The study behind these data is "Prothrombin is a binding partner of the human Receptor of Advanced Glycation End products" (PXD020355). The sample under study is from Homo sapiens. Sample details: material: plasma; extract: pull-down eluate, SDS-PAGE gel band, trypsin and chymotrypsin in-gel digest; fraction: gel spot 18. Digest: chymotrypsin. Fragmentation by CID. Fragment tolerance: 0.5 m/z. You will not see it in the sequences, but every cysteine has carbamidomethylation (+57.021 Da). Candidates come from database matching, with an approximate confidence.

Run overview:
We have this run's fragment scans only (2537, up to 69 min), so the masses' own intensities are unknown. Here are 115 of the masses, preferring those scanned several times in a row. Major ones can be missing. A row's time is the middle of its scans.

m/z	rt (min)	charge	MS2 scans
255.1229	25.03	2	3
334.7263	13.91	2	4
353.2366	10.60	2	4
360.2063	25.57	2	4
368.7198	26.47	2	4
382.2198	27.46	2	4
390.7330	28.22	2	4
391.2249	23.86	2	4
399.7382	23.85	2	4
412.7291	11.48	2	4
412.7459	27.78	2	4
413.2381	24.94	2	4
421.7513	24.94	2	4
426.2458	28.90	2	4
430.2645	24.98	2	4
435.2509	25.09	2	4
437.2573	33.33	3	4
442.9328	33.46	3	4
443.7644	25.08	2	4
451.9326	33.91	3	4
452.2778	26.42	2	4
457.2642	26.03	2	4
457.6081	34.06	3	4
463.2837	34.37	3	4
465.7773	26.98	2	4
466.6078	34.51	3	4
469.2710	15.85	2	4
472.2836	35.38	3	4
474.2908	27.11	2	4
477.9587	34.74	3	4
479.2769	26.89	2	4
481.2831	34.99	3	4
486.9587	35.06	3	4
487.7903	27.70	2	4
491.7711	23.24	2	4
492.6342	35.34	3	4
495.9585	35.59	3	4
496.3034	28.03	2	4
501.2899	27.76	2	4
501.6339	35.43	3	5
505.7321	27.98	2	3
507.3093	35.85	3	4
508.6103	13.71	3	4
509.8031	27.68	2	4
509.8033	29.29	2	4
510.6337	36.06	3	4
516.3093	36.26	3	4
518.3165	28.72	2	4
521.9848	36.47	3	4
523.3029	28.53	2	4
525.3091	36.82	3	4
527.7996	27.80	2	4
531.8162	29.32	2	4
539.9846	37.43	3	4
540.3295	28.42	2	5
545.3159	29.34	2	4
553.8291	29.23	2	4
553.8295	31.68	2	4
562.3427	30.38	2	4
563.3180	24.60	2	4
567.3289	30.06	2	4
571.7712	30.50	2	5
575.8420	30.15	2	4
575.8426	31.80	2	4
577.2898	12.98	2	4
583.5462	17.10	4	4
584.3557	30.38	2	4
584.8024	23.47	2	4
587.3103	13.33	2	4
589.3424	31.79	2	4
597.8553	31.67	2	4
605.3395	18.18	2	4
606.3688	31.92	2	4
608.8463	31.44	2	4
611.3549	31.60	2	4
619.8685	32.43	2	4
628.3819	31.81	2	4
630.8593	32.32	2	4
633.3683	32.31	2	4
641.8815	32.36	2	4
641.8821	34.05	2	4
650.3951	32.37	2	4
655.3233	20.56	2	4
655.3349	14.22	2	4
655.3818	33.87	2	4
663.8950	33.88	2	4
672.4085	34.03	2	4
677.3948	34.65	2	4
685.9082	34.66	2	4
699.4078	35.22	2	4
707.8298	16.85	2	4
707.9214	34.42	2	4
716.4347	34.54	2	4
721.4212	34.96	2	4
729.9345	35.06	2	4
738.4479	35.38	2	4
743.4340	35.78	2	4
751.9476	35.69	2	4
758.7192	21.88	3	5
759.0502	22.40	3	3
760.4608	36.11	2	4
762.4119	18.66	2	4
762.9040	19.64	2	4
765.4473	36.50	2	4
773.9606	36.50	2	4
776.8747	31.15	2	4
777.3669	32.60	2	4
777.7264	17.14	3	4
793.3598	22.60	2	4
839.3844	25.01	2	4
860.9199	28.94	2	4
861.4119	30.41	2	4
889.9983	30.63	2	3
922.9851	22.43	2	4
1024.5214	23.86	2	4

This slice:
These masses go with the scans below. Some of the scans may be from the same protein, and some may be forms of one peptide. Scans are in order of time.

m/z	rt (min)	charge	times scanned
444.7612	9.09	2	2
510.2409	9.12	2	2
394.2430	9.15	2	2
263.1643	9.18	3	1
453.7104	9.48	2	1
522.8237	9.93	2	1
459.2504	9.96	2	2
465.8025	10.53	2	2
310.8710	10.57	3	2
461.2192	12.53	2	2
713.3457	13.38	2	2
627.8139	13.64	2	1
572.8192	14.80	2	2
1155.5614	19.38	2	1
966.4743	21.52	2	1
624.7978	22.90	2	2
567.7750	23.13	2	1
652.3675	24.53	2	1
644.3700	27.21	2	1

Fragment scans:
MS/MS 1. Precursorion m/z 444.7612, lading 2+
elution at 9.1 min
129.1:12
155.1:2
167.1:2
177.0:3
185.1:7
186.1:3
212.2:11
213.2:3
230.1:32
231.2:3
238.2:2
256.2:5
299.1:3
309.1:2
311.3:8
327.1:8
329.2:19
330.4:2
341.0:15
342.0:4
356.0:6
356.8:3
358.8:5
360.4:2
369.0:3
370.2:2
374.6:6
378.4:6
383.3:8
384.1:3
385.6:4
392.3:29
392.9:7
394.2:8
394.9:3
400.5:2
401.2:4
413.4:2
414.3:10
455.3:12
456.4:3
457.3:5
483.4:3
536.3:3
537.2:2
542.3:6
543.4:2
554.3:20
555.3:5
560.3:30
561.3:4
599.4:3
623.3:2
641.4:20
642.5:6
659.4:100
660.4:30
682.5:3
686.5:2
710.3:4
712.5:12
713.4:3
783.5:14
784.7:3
Sequence: TKVKPSAAS, almost certain, 99%
Marked peaks:
129.1:12 n/a
155.1:2 n/a
167.1:2 n/a
177.0:3 n/a
185.1:7 n/a
186.1:3 n/a
212.2:11 b2-H2O
213.2:3 n/a
230.1:32 b2
231.2:3 n/a
238.2:2 n/a
256.2:5 n/a
299.1:3 n/a
309.1:2 n/a
311.3:8 b3-H2O
327.1:8 n/a
329.2:19 b3
330.4:2 n/a
341.0:15 n/a
342.0:4 n/a
356.0:6 n/a
356.8:3 n/a
358.8:5 n/a
360.4:2 n/a
369.0:3 n/a
370.2:2 n/a
374.6:6 n/a
378.4:6 n/a
383.3:8 n/a
384.1:3 n/a
385.6:4 n/a
392.3:29 b8²⁺
392.9:7 n/a
394.2:8 n/a
394.9:3 n/a
400.5:2 n/a
401.2:4 n/a
413.4:2 n/a
414.3:10 n/a
455.3:12 n/a
456.4:3 n/a
457.3:5 b4
483.4:3 n/a
536.3:3 b5-H2O
537.2:2 n/a
542.3:6 y6-H2O
543.4:2 n/a
554.3:20 b5
555.3:5 b5 M+1
560.3:30 y6
561.3:4 y6 M+1
599.4:3 n/a
623.3:2 b6-H2O
641.4:20 b6
642.5:6 b6 M+1
659.4:100 y7
660.4:30 y7 M+1
682.5:3 n/a
686.5:2 n/a
710.3:4 n/a
712.5:12 b7
713.4:3 b7 M+1
783.5:14 b8
784.7:3 b8 M+1

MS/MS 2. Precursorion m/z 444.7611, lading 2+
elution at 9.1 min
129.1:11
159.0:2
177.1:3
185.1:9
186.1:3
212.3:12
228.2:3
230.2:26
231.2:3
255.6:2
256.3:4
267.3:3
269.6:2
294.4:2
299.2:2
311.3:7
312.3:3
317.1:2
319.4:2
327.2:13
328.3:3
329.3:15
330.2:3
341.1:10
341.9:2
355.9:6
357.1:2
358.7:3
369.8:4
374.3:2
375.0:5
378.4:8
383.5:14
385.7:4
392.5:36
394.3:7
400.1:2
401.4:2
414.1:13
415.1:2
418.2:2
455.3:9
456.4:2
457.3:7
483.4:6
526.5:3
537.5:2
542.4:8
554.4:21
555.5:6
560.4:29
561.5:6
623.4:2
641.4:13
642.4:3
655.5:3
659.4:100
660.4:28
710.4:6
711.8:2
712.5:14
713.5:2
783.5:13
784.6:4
Same precursor as scan 1 and at about the same time. Shared peaks include scan 1's b3, b4, b5, b7, b8, b8²⁺, y6 and y7.
Sequence: TKVKPSAAS, almost certain, 99%
Marked peaks:
129.1:11 n/a
159.0:2 n/a
177.1:3 y2
185.1:9 n/a
186.1:3 n/a
212.3:12 b2-H2O
228.2:3 n/a
230.2:26 b2
231.2:3 n/a
255.6:2 n/a
256.3:4 n/a
267.3:3 n/a
269.6:2 n/a
294.4:2 n/a
299.2:2 n/a
311.3:7 b3-H2O
312.3:3 n/a
317.1:2 y4-H2O
319.4:2 n/a
327.2:13 n/a
328.3:3 n/a
329.3:15 b3
330.2:3 n/a
341.1:10 n/a
341.9:2 n/a
355.9:6 n/a
357.1:2 n/a
358.7:3 n/a
369.8:4 n/a
374.3:2 n/a
375.0:5 n/a
378.4:8 n/a
383.5:14 n/a
385.7:4 n/a
392.5:36 b8²⁺
394.3:7 y8²⁺
400.1:2 n/a
401.4:2 n/a
414.1:13 n/a
415.1:2 n/a
418.2:2 n/a
455.3:9 n/a
456.4:2 n/a
457.3:7 b4
483.4:6 n/a
526.5:3 n/a
537.5:2 n/a
542.4:8 y6-H2O
554.4:21 b5
555.5:6 b5 M+1
560.4:29 y6
561.5:6 y6 M+1
623.4:2 b6-H2O
641.4:13 b6 or y7-H2O
642.4:3 n/a
655.5:3 n/a
659.4:100 y7
660.4:28 y7 M+1
710.4:6 n/a
711.8:2 n/a
712.5:14 b7
713.5:2 b7 M+1
783.5:13 b8
784.6:4 b8 M+1

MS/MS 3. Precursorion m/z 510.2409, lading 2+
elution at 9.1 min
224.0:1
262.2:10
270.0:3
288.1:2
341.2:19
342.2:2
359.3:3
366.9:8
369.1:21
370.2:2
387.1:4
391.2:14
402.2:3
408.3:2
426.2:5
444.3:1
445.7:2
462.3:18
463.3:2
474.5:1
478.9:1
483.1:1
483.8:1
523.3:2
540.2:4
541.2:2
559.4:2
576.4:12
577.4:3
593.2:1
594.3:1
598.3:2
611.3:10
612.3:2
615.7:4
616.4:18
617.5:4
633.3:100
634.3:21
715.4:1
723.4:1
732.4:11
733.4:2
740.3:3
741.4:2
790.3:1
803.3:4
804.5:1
Sequence: ESAVGNAESR, almost certain, 99%
Marked peaks:
224.0:1 n/a
262.2:10 y2
270.0:3 b3-H2O
288.1:2 b3
341.2:19 n/a
342.2:2 n/a
359.3:3 a4
366.9:8 y7²⁺
369.1:21 b4-H2O
370.2:2 b4-H2O M+1
387.1:4 b4
391.2:14 y3
402.2:3 y8²⁺
408.3:2 n/a
426.2:5 b5-H2O
444.3:1 n/a
445.7:2 n/a
462.3:18 y4
463.3:2 y4 M+1
474.5:1 n/a
478.9:1 n/a
483.1:1 n/a
483.8:1 n/a
523.3:2 n/a
540.2:4 b6-H2O
541.2:2 n/a
559.4:2 n/a
576.4:12 y5
577.4:3 y5 M+1
593.2:1 n/a
594.3:1 n/a
598.3:2 n/a
611.3:10 b7-H2O
612.3:2 n/a
615.7:4 n/a
616.4:18 y6-NH3
617.5:4 y6-NH3 M+1
633.3:100 y6
634.3:21 y6 M+1
715.4:1 n/a
723.4:1 n/a
732.4:11 y7
733.4:2 y7 M+1
740.3:3 b8-H2O
741.4:2 n/a
790.3:1 n/a
803.3:4 y8
804.5:1 y8 M+1

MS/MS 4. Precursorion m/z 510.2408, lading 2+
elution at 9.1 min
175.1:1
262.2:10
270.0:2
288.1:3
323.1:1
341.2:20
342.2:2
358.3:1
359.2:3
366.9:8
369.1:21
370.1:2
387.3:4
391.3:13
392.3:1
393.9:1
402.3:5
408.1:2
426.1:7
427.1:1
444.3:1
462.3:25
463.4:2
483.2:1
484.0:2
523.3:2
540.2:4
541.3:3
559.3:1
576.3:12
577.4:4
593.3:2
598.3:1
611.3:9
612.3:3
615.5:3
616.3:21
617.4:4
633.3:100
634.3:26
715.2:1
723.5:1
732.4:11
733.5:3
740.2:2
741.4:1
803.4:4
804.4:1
The same precursor as scan 3 and at about the same time. The peaks in common include that scan's y3, y4, y5, y6, y7, y7²⁺, y8 and y8²⁺.
Sequence: ESAVGNAESR, almost certain, 99%
Marked peaks:
175.1:1 n/a
262.2:10 y2
270.0:2 b3-H2O
288.1:3 b3
323.1:1 n/a
341.2:20 n/a
342.2:2 n/a
358.3:1 n/a
359.2:3 a4
366.9:8 y7²⁺
369.1:21 b4-H2O
370.1:2 b4-H2O M+1
387.3:4 b4
391.3:13 y3
392.3:1 y3 M+1
393.9:1 n/a
402.3:5 y8²⁺
408.1:2 n/a
426.1:7 n/a
427.1:1 n/a
444.3:1 n/a
462.3:25 y4
463.4:2 y4 M+1
483.2:1 n/a
484.0:2 n/a
523.3:2 n/a
540.2:4 b6-H2O
541.3:3 n/a
559.3:1 n/a
576.3:12 y5
577.4:4 y5 M+1
593.3:2 n/a
598.3:1 n/a
611.3:9 b7-H2O
612.3:3 n/a
615.5:3 y6-H2O
616.3:21 y6-NH3
617.4:4 y6-NH3 M+1
633.3:100 y6
634.3:26 y6 M+1
715.2:1 n/a
723.5:1 n/a
732.4:11 y7
733.5:3 y7 M+1
740.2:2 n/a
741.4:1 n/a
803.4:4 y8
804.4:1 y8 M+1

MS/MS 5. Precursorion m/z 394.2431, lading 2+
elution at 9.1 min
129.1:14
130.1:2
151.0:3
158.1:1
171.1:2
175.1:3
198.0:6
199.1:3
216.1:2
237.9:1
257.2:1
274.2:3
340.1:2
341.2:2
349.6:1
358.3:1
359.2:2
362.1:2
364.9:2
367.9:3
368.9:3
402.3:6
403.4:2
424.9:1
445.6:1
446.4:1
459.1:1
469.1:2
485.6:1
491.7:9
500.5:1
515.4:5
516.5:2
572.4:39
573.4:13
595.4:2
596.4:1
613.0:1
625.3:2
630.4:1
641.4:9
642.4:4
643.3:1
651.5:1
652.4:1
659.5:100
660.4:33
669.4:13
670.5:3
Sequence: KSGIQVR, almost certain, 99%
Marked peaks:
129.1:14 n/a
130.1:2 n/a
151.0:3 n/a
158.1:1 n/a
171.1:2 n/a
175.1:3 y1
198.0:6 n/a
199.1:3 n/a
216.1:2 b2
237.9:1 n/a
257.2:1 n/a
274.2:3 y2
340.1:2 n/a
341.2:2 n/a
349.6:1 n/a
358.3:1 n/a
359.2:2 n/a
362.1:2 n/a
364.9:2 n/a
367.9:3 n/a
368.9:3 n/a
402.3:6 y3
403.4:2 y3 M+1
424.9:1 n/a
445.6:1 n/a
446.4:1 n/a
459.1:1 n/a
469.1:2 n/a
485.6:1 n/a
491.7:9 n/a
500.5:1 n/a
515.4:5 y4
516.5:2 y4 M+1
572.4:39 y5
573.4:13 y5 M+1
595.4:2 n/a
596.4:1 n/a
613.0:1 n/a
625.3:2 n/a
630.4:1 n/a
641.4:9 y6-H2O
642.4:4 n/a
643.3:1 n/a
651.5:1 n/a
652.4:1 n/a
659.5:100 y6
660.4:33 y6 M+1
669.4:13 n/a
670.5:3 n/a

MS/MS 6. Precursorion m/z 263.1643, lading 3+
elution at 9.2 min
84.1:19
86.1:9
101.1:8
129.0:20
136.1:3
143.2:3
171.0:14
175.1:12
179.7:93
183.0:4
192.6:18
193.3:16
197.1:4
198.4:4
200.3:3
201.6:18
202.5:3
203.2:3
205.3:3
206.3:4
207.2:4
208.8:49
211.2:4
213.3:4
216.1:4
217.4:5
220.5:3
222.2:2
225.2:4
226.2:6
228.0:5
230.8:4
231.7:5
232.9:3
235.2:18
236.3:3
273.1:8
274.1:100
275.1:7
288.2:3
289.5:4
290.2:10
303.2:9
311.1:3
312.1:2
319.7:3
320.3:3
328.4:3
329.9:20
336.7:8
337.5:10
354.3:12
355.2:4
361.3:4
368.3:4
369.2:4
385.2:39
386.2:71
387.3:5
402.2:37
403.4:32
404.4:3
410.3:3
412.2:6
The same neutral mass as scan 5, at another charge and at about the same time. The peaks in common include scan 5's b2, y1, y2 and y3.
Sequence: KSGIQVR, almost certain, 99%
Marked peaks:
84.1:19 n/a
86.1:9 immonium L/I
101.1:8 n/a
129.0:20 n/a
136.1:3 n/a
143.2:3 n/a
171.0:14 n/a
175.1:12 y1
179.7:93 n/a
183.0:4 n/a
192.6:18 n/a
193.3:16 n/a
197.1:4 n/a
198.4:4 n/a
200.3:3 n/a
201.6:18 y3²⁺
202.5:3 n/a
203.2:3 n/a
205.3:3 n/a
206.3:4 n/a
207.2:4 n/a
208.8:49 n/a
211.2:4 n/a
213.3:4 n/a
216.1:4 b2
217.4:5 n/a
220.5:3 n/a
222.2:2 n/a
225.2:4 n/a
226.2:6 n/a
228.0:5 n/a
230.8:4 n/a
231.7:5 n/a
232.9:3 n/a
235.2:18 n/a
236.3:3 n/a
273.1:8 b3
274.1:100 y2
275.1:7 n/a
288.2:3 n/a
289.5:4 n/a
290.2:10 n/a
303.2:9 n/a
311.1:3 n/a
312.1:2 n/a
319.7:3 n/a
320.3:3 n/a
328.4:3 n/a
329.9:20 n/a
336.7:8 n/a
337.5:10 n/a
354.3:12 n/a
355.2:4 n/a
361.3:4 n/a
368.3:4 n/a
369.2:4 n/a
385.2:39 n/a
386.2:71 b4
387.3:5 b4 M+1
402.2:37 y3
403.4:32 n/a
404.4:3 n/a
410.3:3 n/a
412.2:6 n/a

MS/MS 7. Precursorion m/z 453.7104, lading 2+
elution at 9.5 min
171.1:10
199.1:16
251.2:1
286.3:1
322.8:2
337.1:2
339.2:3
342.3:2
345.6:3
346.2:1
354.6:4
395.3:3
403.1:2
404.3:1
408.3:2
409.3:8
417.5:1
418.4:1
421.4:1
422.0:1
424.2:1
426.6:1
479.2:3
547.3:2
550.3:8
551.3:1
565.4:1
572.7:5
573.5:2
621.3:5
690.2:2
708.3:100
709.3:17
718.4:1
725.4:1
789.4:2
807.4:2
Sequence: VVSAAHCY, almost certain, 99%
Marked peaks:
171.1:10 a2
199.1:16 b2
251.2:1 n/a
286.3:1 n/a
322.8:2 n/a
337.1:2 n/a
339.2:3 b4-H2O
342.3:2 n/a
345.6:3 y6-H2O²⁺
346.2:1 n/a
354.6:4 n/a
395.3:3 y7-H2O²⁺
403.1:2 n/a
404.3:1 n/a
408.3:2 n/a
409.3:8 n/a
417.5:1 n/a
418.4:1 n/a
421.4:1 n/a
422.0:1 n/a
424.2:1 n/a
426.6:1 n/a
479.2:3 y3
547.3:2 n/a
550.3:8 y4
551.3:1 y4 M+1
565.4:1 n/a
572.7:5 n/a
573.5:2 n/a
621.3:5 y5
690.2:2 n/a
708.3:100 y6
709.3:17 y6 M+1
718.4:1 n/a
725.4:1 n/a
789.4:2 n/a
807.4:2 n/a

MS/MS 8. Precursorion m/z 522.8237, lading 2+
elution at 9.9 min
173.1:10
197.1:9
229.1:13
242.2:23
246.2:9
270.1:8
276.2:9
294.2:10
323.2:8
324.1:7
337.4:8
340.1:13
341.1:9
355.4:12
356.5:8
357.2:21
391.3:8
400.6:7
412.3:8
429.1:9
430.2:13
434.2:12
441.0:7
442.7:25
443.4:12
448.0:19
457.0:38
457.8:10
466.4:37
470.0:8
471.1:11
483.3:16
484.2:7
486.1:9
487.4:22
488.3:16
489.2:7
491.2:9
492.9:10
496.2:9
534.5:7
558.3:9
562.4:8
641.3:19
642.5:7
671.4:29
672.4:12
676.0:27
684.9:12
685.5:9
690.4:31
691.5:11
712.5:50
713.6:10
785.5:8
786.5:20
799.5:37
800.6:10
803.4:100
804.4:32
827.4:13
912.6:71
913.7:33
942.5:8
Sequence: IKLKSAASLN, almost certain, 99%
Marked peaks:
173.1:10 n/a
197.1:9 n/a
229.1:13 y2-NH3
242.2:23 b2
246.2:9 y2
270.1:8 n/a
276.2:9 n/a
294.2:10 n/a
323.2:8 n/a
324.1:7 n/a
337.4:8 n/a
340.1:13 n/a
341.1:9 n/a
355.4:12 b3
356.5:8 n/a
357.2:21 n/a
391.3:8 n/a
400.6:7 n/a
412.3:8 n/a
429.1:9 n/a
430.2:13 n/a
434.2:12 n/a
441.0:7 n/a
442.7:25 n/a
443.4:12 n/a
448.0:19 n/a
457.0:38 b9²⁺
457.8:10 n/a
466.4:37 y9²⁺ or b4-NH3
470.0:8 n/a
471.1:11 n/a
483.3:16 b4
484.2:7 b4 M+1
486.1:9 n/a
487.4:22 n/a
488.3:16 n/a
489.2:7 n/a
491.2:9 n/a
492.9:10 n/a
496.2:9 n/a
534.5:7 n/a
558.3:9 n/a
562.4:8 y6
641.3:19 b6
642.5:7 n/a
671.4:29 n/a
672.4:12 n/a
676.0:27 n/a
684.9:12 n/a
685.5:9 n/a
690.4:31 y7
691.5:11 y7 M+1
712.5:50 b7
713.6:10 b7 M+1
785.5:8 y8-H2O
786.5:20 y8-NH3
799.5:37 b8
800.6:10 b8 M+1
803.4:100 y8
804.4:32 y8 M+1
827.4:13 n/a
912.6:71 b9
913.7:33 b9 M+1
942.5:8 n/a

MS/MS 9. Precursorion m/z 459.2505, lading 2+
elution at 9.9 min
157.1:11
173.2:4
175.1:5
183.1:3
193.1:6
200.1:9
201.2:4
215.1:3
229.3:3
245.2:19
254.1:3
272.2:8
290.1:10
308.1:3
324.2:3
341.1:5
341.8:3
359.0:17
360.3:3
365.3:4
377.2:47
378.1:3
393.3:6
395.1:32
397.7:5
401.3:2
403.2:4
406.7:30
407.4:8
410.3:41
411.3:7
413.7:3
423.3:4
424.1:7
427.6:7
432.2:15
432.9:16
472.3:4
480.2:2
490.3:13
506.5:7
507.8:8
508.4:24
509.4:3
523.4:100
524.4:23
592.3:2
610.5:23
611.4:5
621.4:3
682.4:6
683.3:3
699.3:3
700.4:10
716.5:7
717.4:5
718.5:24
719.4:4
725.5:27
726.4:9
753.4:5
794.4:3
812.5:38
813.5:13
Sequence: KAPILSDSS, almost certain, 99%
Marked peaks:
157.1:11 n/a
173.2:4 n/a
175.1:5 y2-H2O
183.1:3 b2-NH3
193.1:6 y2
200.1:9 b2
201.2:4 n/a
215.1:3 n/a
229.3:3 n/a
245.2:19 n/a
254.1:3 n/a
272.2:8 n/a
290.1:10 y3-H2O
308.1:3 y3
324.2:3 n/a
341.1:5 n/a
341.8:3 n/a
359.0:17 n/a
360.3:3 n/a
365.3:4 n/a
377.2:47 n/a
378.1:3 n/a
393.3:6 b4-NH3
395.1:32 y4
397.7:5 n/a
401.3:2 n/a
403.2:4 n/a
406.7:30 b8²⁺
407.4:8 n/a
410.3:41 b4
411.3:7 b4 M+1
413.7:3 n/a
423.3:4 n/a
424.1:7 n/a
427.6:7 n/a
432.2:15 n/a
432.9:16 n/a
472.3:4 n/a
480.2:2 n/a
490.3:13 y5-H2O
506.5:7 b5-NH3
507.8:8 n/a
508.4:24 y5
509.4:3 y5 M+1
523.4:100 b5
524.4:23 b5 M+1
592.3:2 b6-H2O
610.5:23 b6
611.4:5 b6 M+1
621.4:3 y6
682.4:6 n/a
683.3:3 n/a
699.3:3 n/a
700.4:10 y7-H2O
716.5:7 n/a
717.4:5 n/a
718.5:24 y7
719.4:4 y7 M+1
725.5:27 b7
726.4:9 b7 M+1
753.4:5 n/a
794.4:3 b8-H2O
812.5:38 b8
813.5:13 b8 M+1

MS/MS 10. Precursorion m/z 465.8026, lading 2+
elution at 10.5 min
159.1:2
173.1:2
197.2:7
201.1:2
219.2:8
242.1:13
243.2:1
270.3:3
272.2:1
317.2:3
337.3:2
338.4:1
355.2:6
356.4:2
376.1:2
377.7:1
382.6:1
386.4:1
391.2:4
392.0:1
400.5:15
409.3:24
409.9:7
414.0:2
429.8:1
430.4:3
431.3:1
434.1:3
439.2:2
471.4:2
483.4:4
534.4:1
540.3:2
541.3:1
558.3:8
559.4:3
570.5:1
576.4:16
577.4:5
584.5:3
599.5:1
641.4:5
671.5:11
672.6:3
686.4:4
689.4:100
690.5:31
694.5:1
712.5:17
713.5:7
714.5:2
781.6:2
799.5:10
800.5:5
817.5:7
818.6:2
Compared with scan 8, the neutral mass is about 114.04 Da lighter. Recurring here: scan 8's b2, b3, b4, b6, b7 and b8. Shifted by that mass: that scan's y7 to 576.4 (y6 here), y8 to 689.4 (y7 here).
Sequence: IKLKSAASL, almost certain, 99%
Marked peaks:
159.1:2 n/a
173.1:2 n/a
197.2:7 n/a
201.1:2 y2-H2O
219.2:8 y2
242.1:13 b2
243.2:1 n/a
270.3:3 n/a
272.2:1 n/a
317.2:3 n/a
337.3:2 b3-H2O
338.4:1 n/a
355.2:6 b3
356.4:2 n/a
376.1:2 n/a
377.7:1 n/a
382.6:1 n/a
386.4:1 n/a
391.2:4 n/a
392.0:1 n/a
400.5:15 b8²⁺ or y8-H2O²⁺
409.3:24 y8²⁺
409.9:7 n/a
414.0:2 n/a
429.8:1 n/a
430.4:3 n/a
431.3:1 n/a
434.1:3 n/a
439.2:2 n/a
471.4:2 n/a
483.4:4 b4
534.4:1 n/a
540.3:2 n/a
541.3:1 n/a
558.3:8 y6-H2O
559.4:3 y6-H2O M+1
570.5:1 n/a
576.4:16 y6
577.4:5 y6 M+1
584.5:3 n/a
599.5:1 n/a
641.4:5 b6
671.5:11 y7-H2O
672.6:3 y7-H2O M+1
686.4:4 n/a
689.4:100 y7
690.5:31 y7 M+1
694.5:1 n/a
712.5:17 b7
713.5:7 b7 M+1
714.5:2 n/a
781.6:2 b8-H2O
799.5:10 b8
800.5:5 n/a
817.5:7 y8
818.6:2 y8 M+1

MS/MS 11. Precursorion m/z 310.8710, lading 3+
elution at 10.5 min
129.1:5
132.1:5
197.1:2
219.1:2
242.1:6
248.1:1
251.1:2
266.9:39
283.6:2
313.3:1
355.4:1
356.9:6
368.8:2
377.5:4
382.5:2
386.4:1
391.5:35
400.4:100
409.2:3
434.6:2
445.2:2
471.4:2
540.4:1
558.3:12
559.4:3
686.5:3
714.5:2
Sequence: IKLKSAASL, almost certain, 99%
Marked peaks:
129.1:5 n/a
132.1:5 y1
197.1:2 n/a
219.1:2 n/a
242.1:6 n/a
248.1:1 n/a
251.1:2 n/a
266.9:39 n/a
283.6:2 n/a
313.3:1 n/a
355.4:1 n/a
356.9:6 b7²⁺
368.8:2 n/a
377.5:4 n/a
382.5:2 n/a
386.4:1 n/a
391.5:35 b8-H2O²⁺
400.4:100 b8²⁺
409.2:3 y8²⁺
434.6:2 n/a
445.2:2 n/a
471.4:2 n/a
540.4:1 n/a
558.3:12 y6-H2O
559.4:3 y6-H2O M+1
686.5:3 n/a
714.5:2 n/a

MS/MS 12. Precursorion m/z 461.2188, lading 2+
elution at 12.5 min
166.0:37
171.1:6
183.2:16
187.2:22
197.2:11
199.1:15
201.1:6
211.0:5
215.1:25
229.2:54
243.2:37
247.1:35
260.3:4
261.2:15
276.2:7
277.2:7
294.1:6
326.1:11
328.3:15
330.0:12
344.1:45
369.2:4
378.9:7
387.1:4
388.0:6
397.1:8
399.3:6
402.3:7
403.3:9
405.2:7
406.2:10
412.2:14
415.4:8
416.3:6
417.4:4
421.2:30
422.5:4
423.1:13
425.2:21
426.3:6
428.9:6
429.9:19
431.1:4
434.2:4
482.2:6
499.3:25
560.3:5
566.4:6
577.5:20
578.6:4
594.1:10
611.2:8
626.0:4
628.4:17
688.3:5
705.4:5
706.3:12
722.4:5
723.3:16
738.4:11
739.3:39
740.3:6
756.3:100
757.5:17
Sequence: VVEGNEQF, almost certain, 99%
Marked peaks:
166.0:37 y1
171.1:6 a2
183.2:16 n/a
187.2:22 n/a
197.2:11 n/a
199.1:15 b2
201.1:6 n/a
211.0:5 n/a
215.1:25 n/a
229.2:54 n/a
243.2:37 n/a
247.1:35 n/a
260.3:4 n/a
261.2:15 n/a
276.2:7 n/a
277.2:7 n/a
294.1:6 y2
326.1:11 n/a
328.3:15 b3
330.0:12 n/a
344.1:45 n/a
369.2:4 n/a
378.9:7 n/a
387.1:4 n/a
388.0:6 n/a
397.1:8 n/a
399.3:6 n/a
402.3:7 n/a
403.3:9 n/a
405.2:7 y3-H2O
406.2:10 n/a
412.2:14 n/a
415.4:8 n/a
416.3:6 n/a
417.4:4 n/a
421.2:30 n/a
422.5:4 n/a
423.1:13 y3
425.2:21 n/a
426.3:6 n/a
428.9:6 n/a
429.9:19 n/a
431.1:4 n/a
434.2:4 n/a
482.2:6 b5-NH3
499.3:25 b5
560.3:5 n/a
566.4:6 n/a
577.5:20 n/a
578.6:4 n/a
594.1:10 y5
611.2:8 b6-NH3
626.0:4 n/a
628.4:17 b6
688.3:5 n/a
705.4:5 n/a
706.3:12 n/a
722.4:5 n/a
723.3:16 y6
738.4:11 b7-H2O
739.3:39 b7-NH3
740.3:6 b7-NH3 M+1
756.3:100 b7
757.5:17 n/a

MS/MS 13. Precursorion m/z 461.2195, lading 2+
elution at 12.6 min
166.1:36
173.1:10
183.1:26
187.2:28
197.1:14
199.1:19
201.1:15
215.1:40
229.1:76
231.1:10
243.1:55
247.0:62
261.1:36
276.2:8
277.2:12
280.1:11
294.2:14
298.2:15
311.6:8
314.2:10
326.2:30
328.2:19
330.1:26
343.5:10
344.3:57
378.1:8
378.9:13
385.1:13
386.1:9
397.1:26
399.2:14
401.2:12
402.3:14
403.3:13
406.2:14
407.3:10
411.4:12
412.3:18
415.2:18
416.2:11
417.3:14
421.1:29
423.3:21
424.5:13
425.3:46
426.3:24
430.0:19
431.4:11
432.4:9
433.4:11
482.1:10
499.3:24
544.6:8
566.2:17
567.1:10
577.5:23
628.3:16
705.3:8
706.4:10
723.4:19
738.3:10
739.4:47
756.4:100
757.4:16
Same precursor as scan 12 and at about the same time. Recurring here: scan 12's b3, b5, b6, b7, y1, y2, y3 and y6.
Sequence: VVEGNEQF, almost certain, 99%
Marked peaks:
166.1:36 y1
173.1:10 n/a
183.1:26 n/a
187.2:28 n/a
197.1:14 n/a
199.1:19 b2
201.1:15 n/a
215.1:40 n/a
229.1:76 n/a
231.1:10 n/a
243.1:55 n/a
247.0:62 n/a
261.1:36 n/a
276.2:8 y2-H2O
277.2:12 y2-NH3
280.1:11 n/a
294.2:14 y2
298.2:15 n/a
311.6:8 n/a
314.2:10 n/a
326.2:30 n/a
328.2:19 b3
330.1:26 n/a
343.5:10 n/a
344.3:57 n/a
378.1:8 n/a
378.9:13 n/a
385.1:13 n/a
386.1:9 n/a
397.1:26 n/a
399.2:14 n/a
401.2:12 n/a
402.3:14 n/a
403.3:13 n/a
406.2:14 y3-NH3
407.3:10 n/a
411.4:12 n/a
412.3:18 n/a
415.2:18 n/a
416.2:11 n/a
417.3:14 n/a
421.1:29 n/a
423.3:21 y3
424.5:13 n/a
425.3:46 n/a
426.3:24 n/a
430.0:19 n/a
431.4:11 n/a
432.4:9 n/a
433.4:11 n/a
482.1:10 n/a
499.3:24 b5
544.6:8 n/a
566.2:17 n/a
567.1:10 n/a
577.5:23 n/a
628.3:16 b6
705.3:8 y6-H2O
706.4:10 n/a
723.4:19 y6
738.3:10 n/a
739.4:47 b7-NH3
756.4:100 b7
757.4:16 b7 M+1

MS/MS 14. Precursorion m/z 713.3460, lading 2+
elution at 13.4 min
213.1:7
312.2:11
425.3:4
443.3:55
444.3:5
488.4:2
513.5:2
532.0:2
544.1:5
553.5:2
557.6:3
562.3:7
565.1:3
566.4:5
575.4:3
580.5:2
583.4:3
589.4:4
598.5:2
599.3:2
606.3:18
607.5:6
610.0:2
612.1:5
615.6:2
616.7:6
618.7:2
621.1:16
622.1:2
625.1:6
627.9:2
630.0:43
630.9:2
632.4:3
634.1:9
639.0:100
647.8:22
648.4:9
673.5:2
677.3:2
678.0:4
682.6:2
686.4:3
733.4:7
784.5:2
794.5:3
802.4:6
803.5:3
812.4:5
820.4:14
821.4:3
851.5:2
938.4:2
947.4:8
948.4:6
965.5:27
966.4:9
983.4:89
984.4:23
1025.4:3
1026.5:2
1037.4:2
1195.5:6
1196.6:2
Sequence: GNTKSSGTSYPDVL, almost certain, 99%
Marked peaks:
213.1:7 n/a
312.2:11 n/a
425.3:4 y4-H2O
443.3:55 y4
444.3:5 y4 M+1
488.4:2 n/a
513.5:2 n/a
532.0:2 n/a
544.1:5 n/a
553.5:2 n/a
557.6:3 n/a
562.3:7 n/a
565.1:3 n/a
566.4:5 n/a
575.4:3 b6
580.5:2 n/a
583.4:3 n/a
589.4:4 n/a
598.5:2 n/a
599.3:2 n/a
606.3:18 y5
607.5:6 y5 M+1
610.0:2 n/a
612.1:5 n/a
615.6:2 n/a
616.7:6 n/a
618.7:2 n/a
621.1:16 n/a
622.1:2 n/a
625.1:6 n/a
627.9:2 y12²⁺
630.0:43 n/a
630.9:2 n/a
632.4:3 b7
634.1:9 n/a
639.0:100 b13-H2O²⁺
647.8:22 b13²⁺
648.4:9 n/a
673.5:2 n/a
677.3:2 n/a
678.0:4 n/a
682.6:2 n/a
686.4:3 n/a
733.4:7 b8
784.5:2 n/a
794.5:3 y7
802.4:6 b9-H2O
803.5:3 n/a
812.4:5 n/a
820.4:14 b9
821.4:3 b9 M+1
851.5:2 y8
938.4:2 y9
947.4:8 n/a
948.4:6 n/a
965.5:27 b10-H2O
966.4:9 n/a
983.4:89 b10
984.4:23 b10 M+1
1025.4:3 n/a
1026.5:2 n/a
1037.4:2 n/a
1195.5:6 b12
1196.6:2 b12 M+1

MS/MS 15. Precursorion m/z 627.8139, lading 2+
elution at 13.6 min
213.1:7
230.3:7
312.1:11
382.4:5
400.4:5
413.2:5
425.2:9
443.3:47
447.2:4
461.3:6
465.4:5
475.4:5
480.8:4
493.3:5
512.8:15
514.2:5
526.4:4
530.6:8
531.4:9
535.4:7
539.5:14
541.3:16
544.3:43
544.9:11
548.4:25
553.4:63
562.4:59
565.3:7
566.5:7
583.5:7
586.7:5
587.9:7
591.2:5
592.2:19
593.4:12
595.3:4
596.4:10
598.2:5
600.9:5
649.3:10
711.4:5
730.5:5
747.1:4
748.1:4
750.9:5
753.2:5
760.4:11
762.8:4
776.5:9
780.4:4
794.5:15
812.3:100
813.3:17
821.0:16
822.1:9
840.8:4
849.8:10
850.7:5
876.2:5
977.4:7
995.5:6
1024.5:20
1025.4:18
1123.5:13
Relative to scan 14, the neutral mass is about 171.06 Da lighter. The peaks in common include scan 14's y4 and y7. Shifted by that mass: scan 14's b7 to 461.3 (b5 here), b8 to 562.4 (b6 here), b9 to 649.3 (b7 here), b10 to 812.3 (b8 here), b12 to 1024.5 (b10 here).
Sequence: TKSSGTSYPDVL, almost certain, 99%
Marked peaks:
213.1:7 n/a
230.3:7 b2
312.1:11 n/a
382.4:5 n/a
400.4:5 n/a
413.2:5 n/a
425.2:9 y4-H2O
443.3:47 y4
447.2:4 n/a
461.3:6 b5
465.4:5 n/a
475.4:5 n/a
480.8:4 n/a
493.3:5 n/a
512.8:15 b10²⁺
514.2:5 n/a
526.4:4 n/a
530.6:8 n/a
531.4:9 n/a
535.4:7 n/a
539.5:14 n/a
541.3:16 n/a
544.3:43 b6-H2O
544.9:11 n/a
548.4:25 n/a
553.4:63 b11-H2O²⁺
562.4:59 b6
565.3:7 n/a
566.5:7 n/a
583.5:7 n/a
586.7:5 n/a
587.9:7 n/a
591.2:5 n/a
592.2:19 n/a
593.4:12 n/a
595.3:4 n/a
596.4:10 n/a
598.2:5 n/a
600.9:5 n/a
649.3:10 b7
711.4:5 n/a
730.5:5 n/a
747.1:4 n/a
748.1:4 n/a
750.9:5 n/a
753.2:5 n/a
760.4:11 n/a
762.8:4 n/a
776.5:9 y7-H2O
780.4:4 n/a
794.5:15 y7
812.3:100 b8
813.3:17 b8 M+1
821.0:16 n/a
822.1:9 n/a
840.8:4 n/a
849.8:10 n/a
850.7:5 n/a
876.2:5 n/a
977.4:7 n/a
995.5:6 n/a
1024.5:20 b10
1025.4:18 n/a
1123.5:13 b11

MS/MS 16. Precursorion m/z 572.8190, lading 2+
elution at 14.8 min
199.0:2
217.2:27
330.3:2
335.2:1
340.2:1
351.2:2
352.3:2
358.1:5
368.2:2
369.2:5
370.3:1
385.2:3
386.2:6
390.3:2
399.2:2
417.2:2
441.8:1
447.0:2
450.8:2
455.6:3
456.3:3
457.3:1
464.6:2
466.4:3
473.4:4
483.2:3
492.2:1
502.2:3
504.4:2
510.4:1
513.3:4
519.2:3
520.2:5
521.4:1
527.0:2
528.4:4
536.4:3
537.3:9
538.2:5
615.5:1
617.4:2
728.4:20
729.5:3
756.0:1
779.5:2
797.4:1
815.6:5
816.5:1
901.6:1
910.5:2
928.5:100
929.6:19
Sequence: NSRVASISLPT, highly likely, 95%
Marked peaks:
199.0:2 n/a
217.2:27 y2
330.3:2 n/a
335.2:1 n/a
340.2:1 n/a
351.2:2 n/a
352.3:2 n/a
358.1:5 b3
368.2:2 n/a
369.2:5 n/a
370.3:1 n/a
385.2:3 n/a
386.2:6 n/a
390.3:2 n/a
399.2:2 n/a
417.2:2 n/a
441.8:1 n/a
447.0:2 n/a
450.8:2 n/a
455.6:3 n/a
456.3:3 n/a
457.3:1 n/a
464.6:2 n/a
466.4:3 n/a
473.4:4 n/a
483.2:3 n/a
492.2:1 n/a
502.2:3 n/a
504.4:2 n/a
510.4:1 n/a
513.3:4 n/a
519.2:3 n/a
520.2:5 n/a
521.4:1 n/a
527.0:2 n/a
528.4:4 b5
536.4:3 n/a
537.3:9 n/a
538.2:5 n/a
615.5:1 n/a
617.4:2 n/a
728.4:20 b7
729.5:3 b7 M+1
756.0:1 n/a
779.5:2 n/a
797.4:1 n/a
815.6:5 b8
816.5:1 b8 M+1
901.6:1 n/a
910.5:2 n/a
928.5:100 b9
929.6:19 b9 M+1

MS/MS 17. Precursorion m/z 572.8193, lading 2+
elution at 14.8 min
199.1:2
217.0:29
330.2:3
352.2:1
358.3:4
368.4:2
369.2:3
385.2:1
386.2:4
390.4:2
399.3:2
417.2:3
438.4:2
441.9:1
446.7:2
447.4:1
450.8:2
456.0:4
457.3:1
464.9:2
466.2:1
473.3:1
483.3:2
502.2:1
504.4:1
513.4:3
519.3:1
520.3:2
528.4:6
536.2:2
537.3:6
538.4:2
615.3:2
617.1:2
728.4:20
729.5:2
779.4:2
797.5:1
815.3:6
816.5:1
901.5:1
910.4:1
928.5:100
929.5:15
The same precursor as scan 16 and at about the same time. The peaks in common include that scan's b3, b5, b7, b8, b9 and y2.
Sequence: NSRVASISLPT, highly likely, 90%; else NSRVSAISLPT, less likely, 5%
More than one peptide fits the precursor and some of the fragments.
Marked peaks under the best match:
199.1:2 n/a
217.0:29 y2
330.2:3 n/a
352.2:1 n/a
358.3:4 b3
368.4:2 n/a
369.2:3 n/a
385.2:1 n/a
386.2:4 n/a
390.4:2 n/a
399.3:2 n/a
417.2:3 y4
438.4:2 n/a
441.9:1 n/a
446.7:2 n/a
447.4:1 n/a
450.8:2 n/a
456.0:4 n/a
457.3:1 n/a
464.9:2 n/a
466.2:1 n/a
473.3:1 n/a
483.3:2 n/a
502.2:1 n/a
504.4:1 n/a
513.4:3 n/a
519.3:1 n/a
520.3:2 n/a
528.4:6 b5
536.2:2 n/a
537.3:6 n/a
538.4:2 n/a
615.3:2 b6
617.1:2 n/a
728.4:20 b7
729.5:2 b7 M+1
779.4:2 n/a
797.5:1 n/a
815.3:6 b8
816.5:1 b8 M+1
901.5:1 n/a
910.4:1 n/a
928.5:100 b9
929.5:15 b9 M+1

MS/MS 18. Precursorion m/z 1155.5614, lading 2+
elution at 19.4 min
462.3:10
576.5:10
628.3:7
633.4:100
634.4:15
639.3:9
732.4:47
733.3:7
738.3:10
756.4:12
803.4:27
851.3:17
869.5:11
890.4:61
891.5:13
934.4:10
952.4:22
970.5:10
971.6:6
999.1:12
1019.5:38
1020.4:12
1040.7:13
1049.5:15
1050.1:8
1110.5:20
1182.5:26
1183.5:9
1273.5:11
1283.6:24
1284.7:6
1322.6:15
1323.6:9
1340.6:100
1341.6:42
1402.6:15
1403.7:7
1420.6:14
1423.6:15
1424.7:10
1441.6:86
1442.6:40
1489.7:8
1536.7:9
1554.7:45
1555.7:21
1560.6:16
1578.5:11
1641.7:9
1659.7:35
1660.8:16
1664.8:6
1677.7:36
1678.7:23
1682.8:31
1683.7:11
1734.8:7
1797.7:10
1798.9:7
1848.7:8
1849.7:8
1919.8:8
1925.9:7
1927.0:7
Compared with scan 3, the neutral mass is about 1290.64 Da heavier. Shared peaks include that scan's y4, y5, y6, y7 and y8. Shifted by that mass: scan 3's b4 to 1677.7 (b18 here).
Sequence: IVTAGADGALTGTYESAVGNAESR, almost certain, 99%
Marked peaks:
462.3:10 y4
576.5:10 y5
628.3:7 b7
633.4:100 y6
634.4:15 y6 M+1
639.3:9 n/a
732.4:47 y7
733.3:7 y7 M+1
738.3:10 b9-H2O
756.4:12 b9
803.4:27 y8
851.3:17 b10-H2O
869.5:11 b10
890.4:61 y9
891.5:13 y9 M+1
934.4:10 n/a
952.4:22 b11-H2O
970.5:10 b11
971.6:6 b11 M+1
999.1:12 y21²⁺
1019.5:38 y10
1020.4:12 y10 M+1
1040.7:13 y22-H2O²⁺
1049.5:15 y22²⁺
1050.1:8 n/a
1110.5:20 b13-H2O
1182.5:26 y11
1183.5:9 y11 M+1
1273.5:11 b14-H2O
1283.6:24 y12
1284.7:6 y12 M+1
1322.6:15 y13-H2O
1323.6:9 n/a
1340.6:100 y13
1341.6:42 y13 M+1
1402.6:15 b15-H2O
1403.7:7 b15-H2O M+1
1420.6:14 b15
1423.6:15 y14-H2O
1424.7:10 y14-H2O M+1
1441.6:86 y14
1442.6:40 y14 M+1
1489.7:8 b16-H2O
1536.7:9 y15-H2O
1554.7:45 y15
1555.7:21 y15 M+1
1560.6:16 n/a
1578.5:11 n/a
1641.7:9 n/a
1659.7:35 b18-H2O
1660.8:16 b18-H2O M+1
1664.8:6 y17-H2O
1677.7:36 b18
1678.7:23 b18 M+1
1682.8:31 y17
1683.7:11 y17 M+1
1734.8:7 b19
1797.7:10 y18
1798.9:7 y18 M+1
1848.7:8 n/a
1849.7:8 n/a
1919.8:8 b21
1925.9:7 y20
1927.0:7 y20 M+1

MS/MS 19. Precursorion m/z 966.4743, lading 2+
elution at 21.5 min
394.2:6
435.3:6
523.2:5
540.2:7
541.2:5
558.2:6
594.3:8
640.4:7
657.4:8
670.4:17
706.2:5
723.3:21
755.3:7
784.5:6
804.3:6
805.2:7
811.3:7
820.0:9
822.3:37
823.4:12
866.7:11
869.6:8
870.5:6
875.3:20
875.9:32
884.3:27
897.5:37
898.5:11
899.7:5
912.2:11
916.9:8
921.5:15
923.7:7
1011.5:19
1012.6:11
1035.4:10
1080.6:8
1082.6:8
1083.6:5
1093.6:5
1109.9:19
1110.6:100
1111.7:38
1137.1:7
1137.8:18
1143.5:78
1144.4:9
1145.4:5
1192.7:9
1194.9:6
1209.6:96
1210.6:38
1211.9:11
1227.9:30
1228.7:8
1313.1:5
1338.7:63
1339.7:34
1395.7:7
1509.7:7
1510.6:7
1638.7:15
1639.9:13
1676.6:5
Against scan 13, this peptide measures about 1010.51 Da heavier. Shared peaks include that scan's y6. Shifted by that mass: scan 13's b2 to 1209.6 (b11 here), b3 to 1338.7 (b12 here), b5 to 1509.7 (b14 here), b6 to 1638.7 (b15 here).
Sequence: VRLGEDNINVVEGNEQF, almost certain, 99%
Marked peaks:
394.2:6 n/a
435.3:6 n/a
523.2:5 n/a
540.2:7 n/a
541.2:5 n/a
558.2:6 n/a
594.3:8 y5
640.4:7 n/a
657.4:8 n/a
670.4:17 b6
706.2:5 y6-NH3
723.3:21 y6
755.3:7 n/a
784.5:6 b7
804.3:6 y7-H2O
805.2:7 n/a
811.3:7 n/a
820.0:9 b15²⁺
822.3:37 y7
823.4:12 y7 M+1
866.7:11 n/a
869.6:8 n/a
870.5:6 n/a
875.3:20 n/a
875.9:32 n/a
884.3:27 n/a
897.5:37 b8
898.5:11 b8 M+1
899.7:5 n/a
912.2:11 n/a
916.9:8 y16²⁺
921.5:15 y8
923.7:7 n/a
1011.5:19 b9
1012.6:11 b9 M+1
1035.4:10 y9
1080.6:8 n/a
1082.6:8 a10
1083.6:5 n/a
1093.6:5 b10-NH3
1109.9:19 n/a
1110.6:100 b10
1111.7:38 b10 M+1
1137.1:7 n/a
1137.8:18 n/a
1143.5:78 n/a
1144.4:9 n/a
1145.4:5 n/a
1192.7:9 b11-NH3
1194.9:6 n/a
1209.6:96 b11
1210.6:38 b11 M+1
1211.9:11 n/a
1227.9:30 n/a
1228.7:8 n/a
1313.1:5 n/a
1338.7:63 b12
1339.7:34 b12 M+1
1395.7:7 b13
1509.7:7 b14
1510.6:7 b14 M+1
1638.7:15 b15
1639.9:13 b15 M+1
1676.6:5 y15

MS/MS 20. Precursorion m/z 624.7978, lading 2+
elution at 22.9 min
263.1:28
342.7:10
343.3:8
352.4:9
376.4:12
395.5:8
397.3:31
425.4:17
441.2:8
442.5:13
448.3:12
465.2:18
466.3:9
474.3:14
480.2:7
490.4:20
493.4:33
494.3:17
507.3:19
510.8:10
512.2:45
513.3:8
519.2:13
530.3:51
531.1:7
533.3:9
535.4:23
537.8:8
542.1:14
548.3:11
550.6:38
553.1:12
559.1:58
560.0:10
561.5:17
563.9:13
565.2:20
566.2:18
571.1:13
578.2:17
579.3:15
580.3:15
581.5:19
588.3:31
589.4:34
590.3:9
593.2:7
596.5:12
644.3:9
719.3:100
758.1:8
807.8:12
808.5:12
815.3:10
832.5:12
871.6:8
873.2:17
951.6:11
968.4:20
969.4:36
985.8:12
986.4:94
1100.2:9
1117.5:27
Sequence: NSNTLNNDIML, almost certain, 99%
Marked peaks:
263.1:28 y2
342.7:10 n/a
343.3:8 n/a
352.4:9 n/a
376.4:12 n/a
395.5:8 n/a
397.3:31 n/a
425.4:17 n/a
441.2:8 n/a
442.5:13 n/a
448.3:12 n/a
465.2:18 n/a
466.3:9 n/a
474.3:14 n/a
480.2:7 n/a
490.4:20 n/a
493.4:33 n/a
494.3:17 n/a
507.3:19 n/a
510.8:10 n/a
512.2:45 b5-H2O
513.3:8 n/a
519.2:13 n/a
530.3:51 b5
531.1:7 b5 M+1
533.3:9 n/a
535.4:23 n/a
537.8:8 n/a
542.1:14 n/a
548.3:11 n/a
550.6:38 n/a
553.1:12 n/a
559.1:58 n/a
560.0:10 n/a
561.5:17 n/a
563.9:13 n/a
565.2:20 n/a
566.2:18 n/a
571.1:13 n/a
578.2:17 n/a
579.3:15 n/a
580.3:15 n/a
581.5:19 n/a
588.3:31 n/a
589.4:34 n/a
590.3:9 n/a
593.2:7 n/a
596.5:12 n/a
644.3:9 b6
719.3:100 y6
758.1:8 n/a
807.8:12 n/a
808.5:12 n/a
815.3:10 y7-NH3
832.5:12 y7
871.6:8 n/a
873.2:17 b8
951.6:11 n/a
968.4:20 b9-H2O
969.4:36 b9-NH3
985.8:12 n/a
986.4:94 b9
1100.2:9 n/a
1117.5:27 b10

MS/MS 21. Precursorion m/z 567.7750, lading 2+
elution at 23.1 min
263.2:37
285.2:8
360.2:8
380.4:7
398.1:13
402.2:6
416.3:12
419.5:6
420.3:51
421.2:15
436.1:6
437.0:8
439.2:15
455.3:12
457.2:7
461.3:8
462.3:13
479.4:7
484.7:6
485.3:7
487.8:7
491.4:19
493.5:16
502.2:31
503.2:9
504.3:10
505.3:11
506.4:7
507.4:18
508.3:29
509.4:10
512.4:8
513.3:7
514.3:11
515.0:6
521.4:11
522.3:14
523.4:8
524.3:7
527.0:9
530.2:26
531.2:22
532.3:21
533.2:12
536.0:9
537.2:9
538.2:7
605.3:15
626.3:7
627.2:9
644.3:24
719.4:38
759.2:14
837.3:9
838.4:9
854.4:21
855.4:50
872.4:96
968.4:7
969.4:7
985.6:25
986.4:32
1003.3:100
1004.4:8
Against scan 20, this peptide measures about 114.05 Da lighter. Shared peaks include scan 20's y2 and y6. Moved by the same mass: that scan's b5 to 416.3 (b4 here), b6 to 530.2 (b5 here), b8 to 759.2 (b7 here), b9 to 872.4 (b8 here), b10 to 1003.3 (b9 here).
Sequence: SNTLNNDIML, almost certain, 99%
Marked peaks:
263.2:37 y2
285.2:8 b3-H2O
360.2:8 n/a
380.4:7 n/a
398.1:13 n/a
402.2:6 n/a
416.3:12 b4
419.5:6 n/a
420.3:51 n/a
421.2:15 n/a
436.1:6 n/a
437.0:8 n/a
439.2:15 n/a
455.3:12 n/a
457.2:7 n/a
461.3:8 n/a
462.3:13 n/a
479.4:7 n/a
484.7:6 n/a
485.3:7 n/a
487.8:7 n/a
491.4:19 y4
493.5:16 n/a
502.2:31 n/a
503.2:9 n/a
504.3:10 n/a
505.3:11 n/a
506.4:7 n/a
507.4:18 n/a
508.3:29 n/a
509.4:10 n/a
512.4:8 n/a
513.3:7 n/a
514.3:11 n/a
515.0:6 n/a
521.4:11 n/a
522.3:14 n/a
523.4:8 n/a
524.3:7 n/a
527.0:9 n/a
530.2:26 b5
531.2:22 n/a
532.3:21 n/a
533.2:12 n/a
536.0:9 n/a
537.2:9 n/a
538.2:7 n/a
605.3:15 y5
626.3:7 b6-H2O
627.2:9 b6-NH3
644.3:24 b6
719.4:38 y6
759.2:14 b7
837.3:9 n/a
838.4:9 n/a
854.4:21 b8-H2O
855.4:50 b8-NH3
872.4:96 b8
968.4:7 n/a
969.4:7 n/a
985.6:25 n/a
986.4:32 b9-NH3
1003.3:100 b9
1004.4:8 b9 M+1

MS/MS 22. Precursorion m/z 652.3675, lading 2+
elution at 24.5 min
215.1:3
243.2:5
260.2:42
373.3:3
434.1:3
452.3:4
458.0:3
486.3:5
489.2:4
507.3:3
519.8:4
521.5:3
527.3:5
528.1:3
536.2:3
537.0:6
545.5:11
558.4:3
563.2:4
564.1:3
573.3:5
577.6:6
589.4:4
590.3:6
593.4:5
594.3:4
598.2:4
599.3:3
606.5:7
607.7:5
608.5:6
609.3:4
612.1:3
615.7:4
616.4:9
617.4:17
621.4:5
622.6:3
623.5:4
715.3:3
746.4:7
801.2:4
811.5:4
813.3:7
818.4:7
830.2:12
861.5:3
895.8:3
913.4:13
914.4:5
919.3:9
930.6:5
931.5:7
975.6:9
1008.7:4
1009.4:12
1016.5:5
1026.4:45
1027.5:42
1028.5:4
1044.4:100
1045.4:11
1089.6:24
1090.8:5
Sequence: TLNNDIM[Oxidation]LIKL, almost certain, 99%
Marked peaks:
215.1:3 b2
243.2:5 y2-NH3
260.2:42 y2
373.3:3 y3
434.1:3 n/a
452.3:4 n/a
458.0:3 n/a
486.3:5 y4
489.2:4 n/a
507.3:3 n/a
519.8:4 n/a
521.5:3 n/a
527.3:5 n/a
528.1:3 n/a
536.2:3 n/a
537.0:6 n/a
545.5:11 y9²⁺
558.4:3 b5
563.2:4 n/a
564.1:3 n/a
573.3:5 n/a
577.6:6 n/a
589.4:4 n/a
590.3:6 n/a
593.4:5 n/a
594.3:4 n/a
598.2:4 n/a
599.3:3 n/a
606.5:7 n/a
607.7:5 n/a
608.5:6 n/a
609.3:4 n/a
612.1:3 n/a
615.7:4 n/a
616.4:9 y5-NH3
617.4:17 n/a
621.4:5 n/a
622.6:3 n/a
623.5:4 n/a
715.3:3 n/a
746.4:7 y6
801.2:4 n/a
811.5:4 n/a
813.3:7 n/a
818.4:7 b7
830.2:12 n/a
861.5:3 y7
895.8:3 n/a
913.4:13 b8-H2O
914.4:5 n/a
919.3:9 n/a
930.6:5 n/a
931.5:7 b8
975.6:9 y8
1008.7:4 n/a
1009.4:12 n/a
1016.5:5 n/a
1026.4:45 n/a
1027.5:42 n/a
1028.5:4 n/a
1044.4:100 b9
1045.4:11 b9 M+1
1089.6:24 y9
1090.8:5 n/a

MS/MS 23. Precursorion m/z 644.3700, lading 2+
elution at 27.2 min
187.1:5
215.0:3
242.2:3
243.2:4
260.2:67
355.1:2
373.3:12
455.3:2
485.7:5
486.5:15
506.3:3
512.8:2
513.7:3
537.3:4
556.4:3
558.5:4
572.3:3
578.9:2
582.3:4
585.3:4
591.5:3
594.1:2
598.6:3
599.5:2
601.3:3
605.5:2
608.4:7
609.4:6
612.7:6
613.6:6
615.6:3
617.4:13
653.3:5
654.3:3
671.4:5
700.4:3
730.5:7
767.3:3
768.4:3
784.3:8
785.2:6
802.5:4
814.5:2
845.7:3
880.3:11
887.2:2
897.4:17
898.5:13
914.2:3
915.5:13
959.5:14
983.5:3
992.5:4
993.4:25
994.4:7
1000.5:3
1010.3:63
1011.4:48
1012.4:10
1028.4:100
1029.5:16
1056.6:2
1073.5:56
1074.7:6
Relative to scan 22, the neutral mass is about 15.99 Da lighter. Recurring here: that scan's y2, y3 and y4. Shifted by that mass: that scan's b7 to 802.5, b8 to 915.5, b9 to 1028.4, y6 to 730.5, y8 to 959.5.
Sequence: TLNNDIMLIKL, almost certain, 99%
Marked peaks:
187.1:5 a2
215.0:3 n/a
242.2:3 y2-H2O
243.2:4 y2-NH3
260.2:67 y2
355.1:2 n/a
373.3:12 y3
455.3:2 n/a
485.7:5 n/a
486.5:15 y4
506.3:3 n/a
512.8:2 n/a
513.7:3 n/a
537.3:4 y9²⁺
556.4:3 n/a
558.5:4 n/a
572.3:3 n/a
578.9:2 n/a
582.3:4 n/a
585.3:4 n/a
591.5:3 n/a
594.1:2 n/a
598.6:3 n/a
599.5:2 n/a
601.3:3 n/a
605.5:2 n/a
608.4:7 n/a
609.4:6 n/a
612.7:6 n/a
613.6:6 n/a
615.6:3 n/a
617.4:13 y5
653.3:5 b6-H2O
654.3:3 n/a
671.4:5 b6
700.4:3 n/a
730.5:7 y6
767.3:3 n/a
768.4:3 n/a
784.3:8 b7-H2O
785.2:6 n/a
802.5:4 b7
814.5:2 n/a
845.7:3 n/a
880.3:11 n/a
887.2:2 n/a
897.4:17 b8-H2O
898.5:13 n/a
914.2:3 n/a
915.5:13 b8
959.5:14 y8
983.5:3 n/a
992.5:4 n/a
993.4:25 n/a
994.4:7 n/a
1000.5:3 a9
1010.3:63 n/a
1011.4:48 n/a
1012.4:10 n/a
1028.4:100 b9
1029.5:16 b9 M+1
1056.6:2 y9-NH3
1073.5:56 y9
1074.7:6 y9 M+1

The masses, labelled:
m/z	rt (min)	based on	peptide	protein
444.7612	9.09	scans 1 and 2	TKVKPSAAS	Streptavidin (P22629) of Streptomyces avidinii, a contaminant
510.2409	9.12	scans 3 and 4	ESAVGNAESR	Streptavidin (P22629) of Streptomyces avidinii, a contaminant
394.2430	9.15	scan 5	KSGIQVR	PRSS1 of Bos taurus, a contaminant
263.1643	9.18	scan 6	KSGIQVR	PRSS1 of Bos taurus, a contaminant
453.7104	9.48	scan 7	VVSAAHCY	PRSS1 of Bos taurus, a contaminant
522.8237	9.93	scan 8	IKLKSAASLN	PRSS1 of Bos taurus, a contaminant
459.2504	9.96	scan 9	KAPILSDSS	PRSS1 of Bos taurus, a contaminant
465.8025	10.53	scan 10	IKLKSAASL	PRSS1 of Bos taurus, a contaminant
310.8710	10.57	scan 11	IKLKSAASL	PRSS1 of Bos taurus, a contaminant
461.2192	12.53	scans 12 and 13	VVEGNEQF	PRSS1 of Bos taurus, a contaminant
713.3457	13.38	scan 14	GNTKSSGTSYPDVL	PRSS1 of Bos taurus, a contaminant
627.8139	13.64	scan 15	TKSSGTSYPDVL	PRSS1 of Bos taurus, a contaminant
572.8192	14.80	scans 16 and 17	NSRVASISLPT	PRSS1 of Bos taurus, a contaminant
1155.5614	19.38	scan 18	IVTAGADGALTGTYESAVGNAESR	Streptavidin (P22629) of Streptomyces avidinii, a contaminant
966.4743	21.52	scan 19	VRLGEDNINVVEGNEQF	PRSS1 of Bos taurus, a contaminant
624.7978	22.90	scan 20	NSNTLNNDIML	PRSS1 of Bos taurus, a contaminant
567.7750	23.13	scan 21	SNTLNNDIML	PRSS1 of Bos taurus, a contaminant
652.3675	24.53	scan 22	TLNNDIM[Oxidation]LIKL	PRSS1 of Bos taurus, a contaminant
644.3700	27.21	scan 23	TLNNDIMLIKL	PRSS1 of Bos taurus, a contaminant

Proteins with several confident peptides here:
- Scans 1, 2, 3, 4 and 18: 3 peptides of Streptavidin (P22629, Streptomyces avidinii), a common contaminant. These scans cover residues 54-77 and 155-163 of its 183 residues.
- Scans 5, 6, 7, 8, 9, 10, 11, 12, 13, 14, 15, 16, 17, 19, 20, 21, 22 and 23: 13 peptides of Serine protease 1 (PRSS1, P00760, Bos taurus), a common contaminant. These scans cover residues 58-87, 100-130, 145-158 and 162-170 of its 246 residues.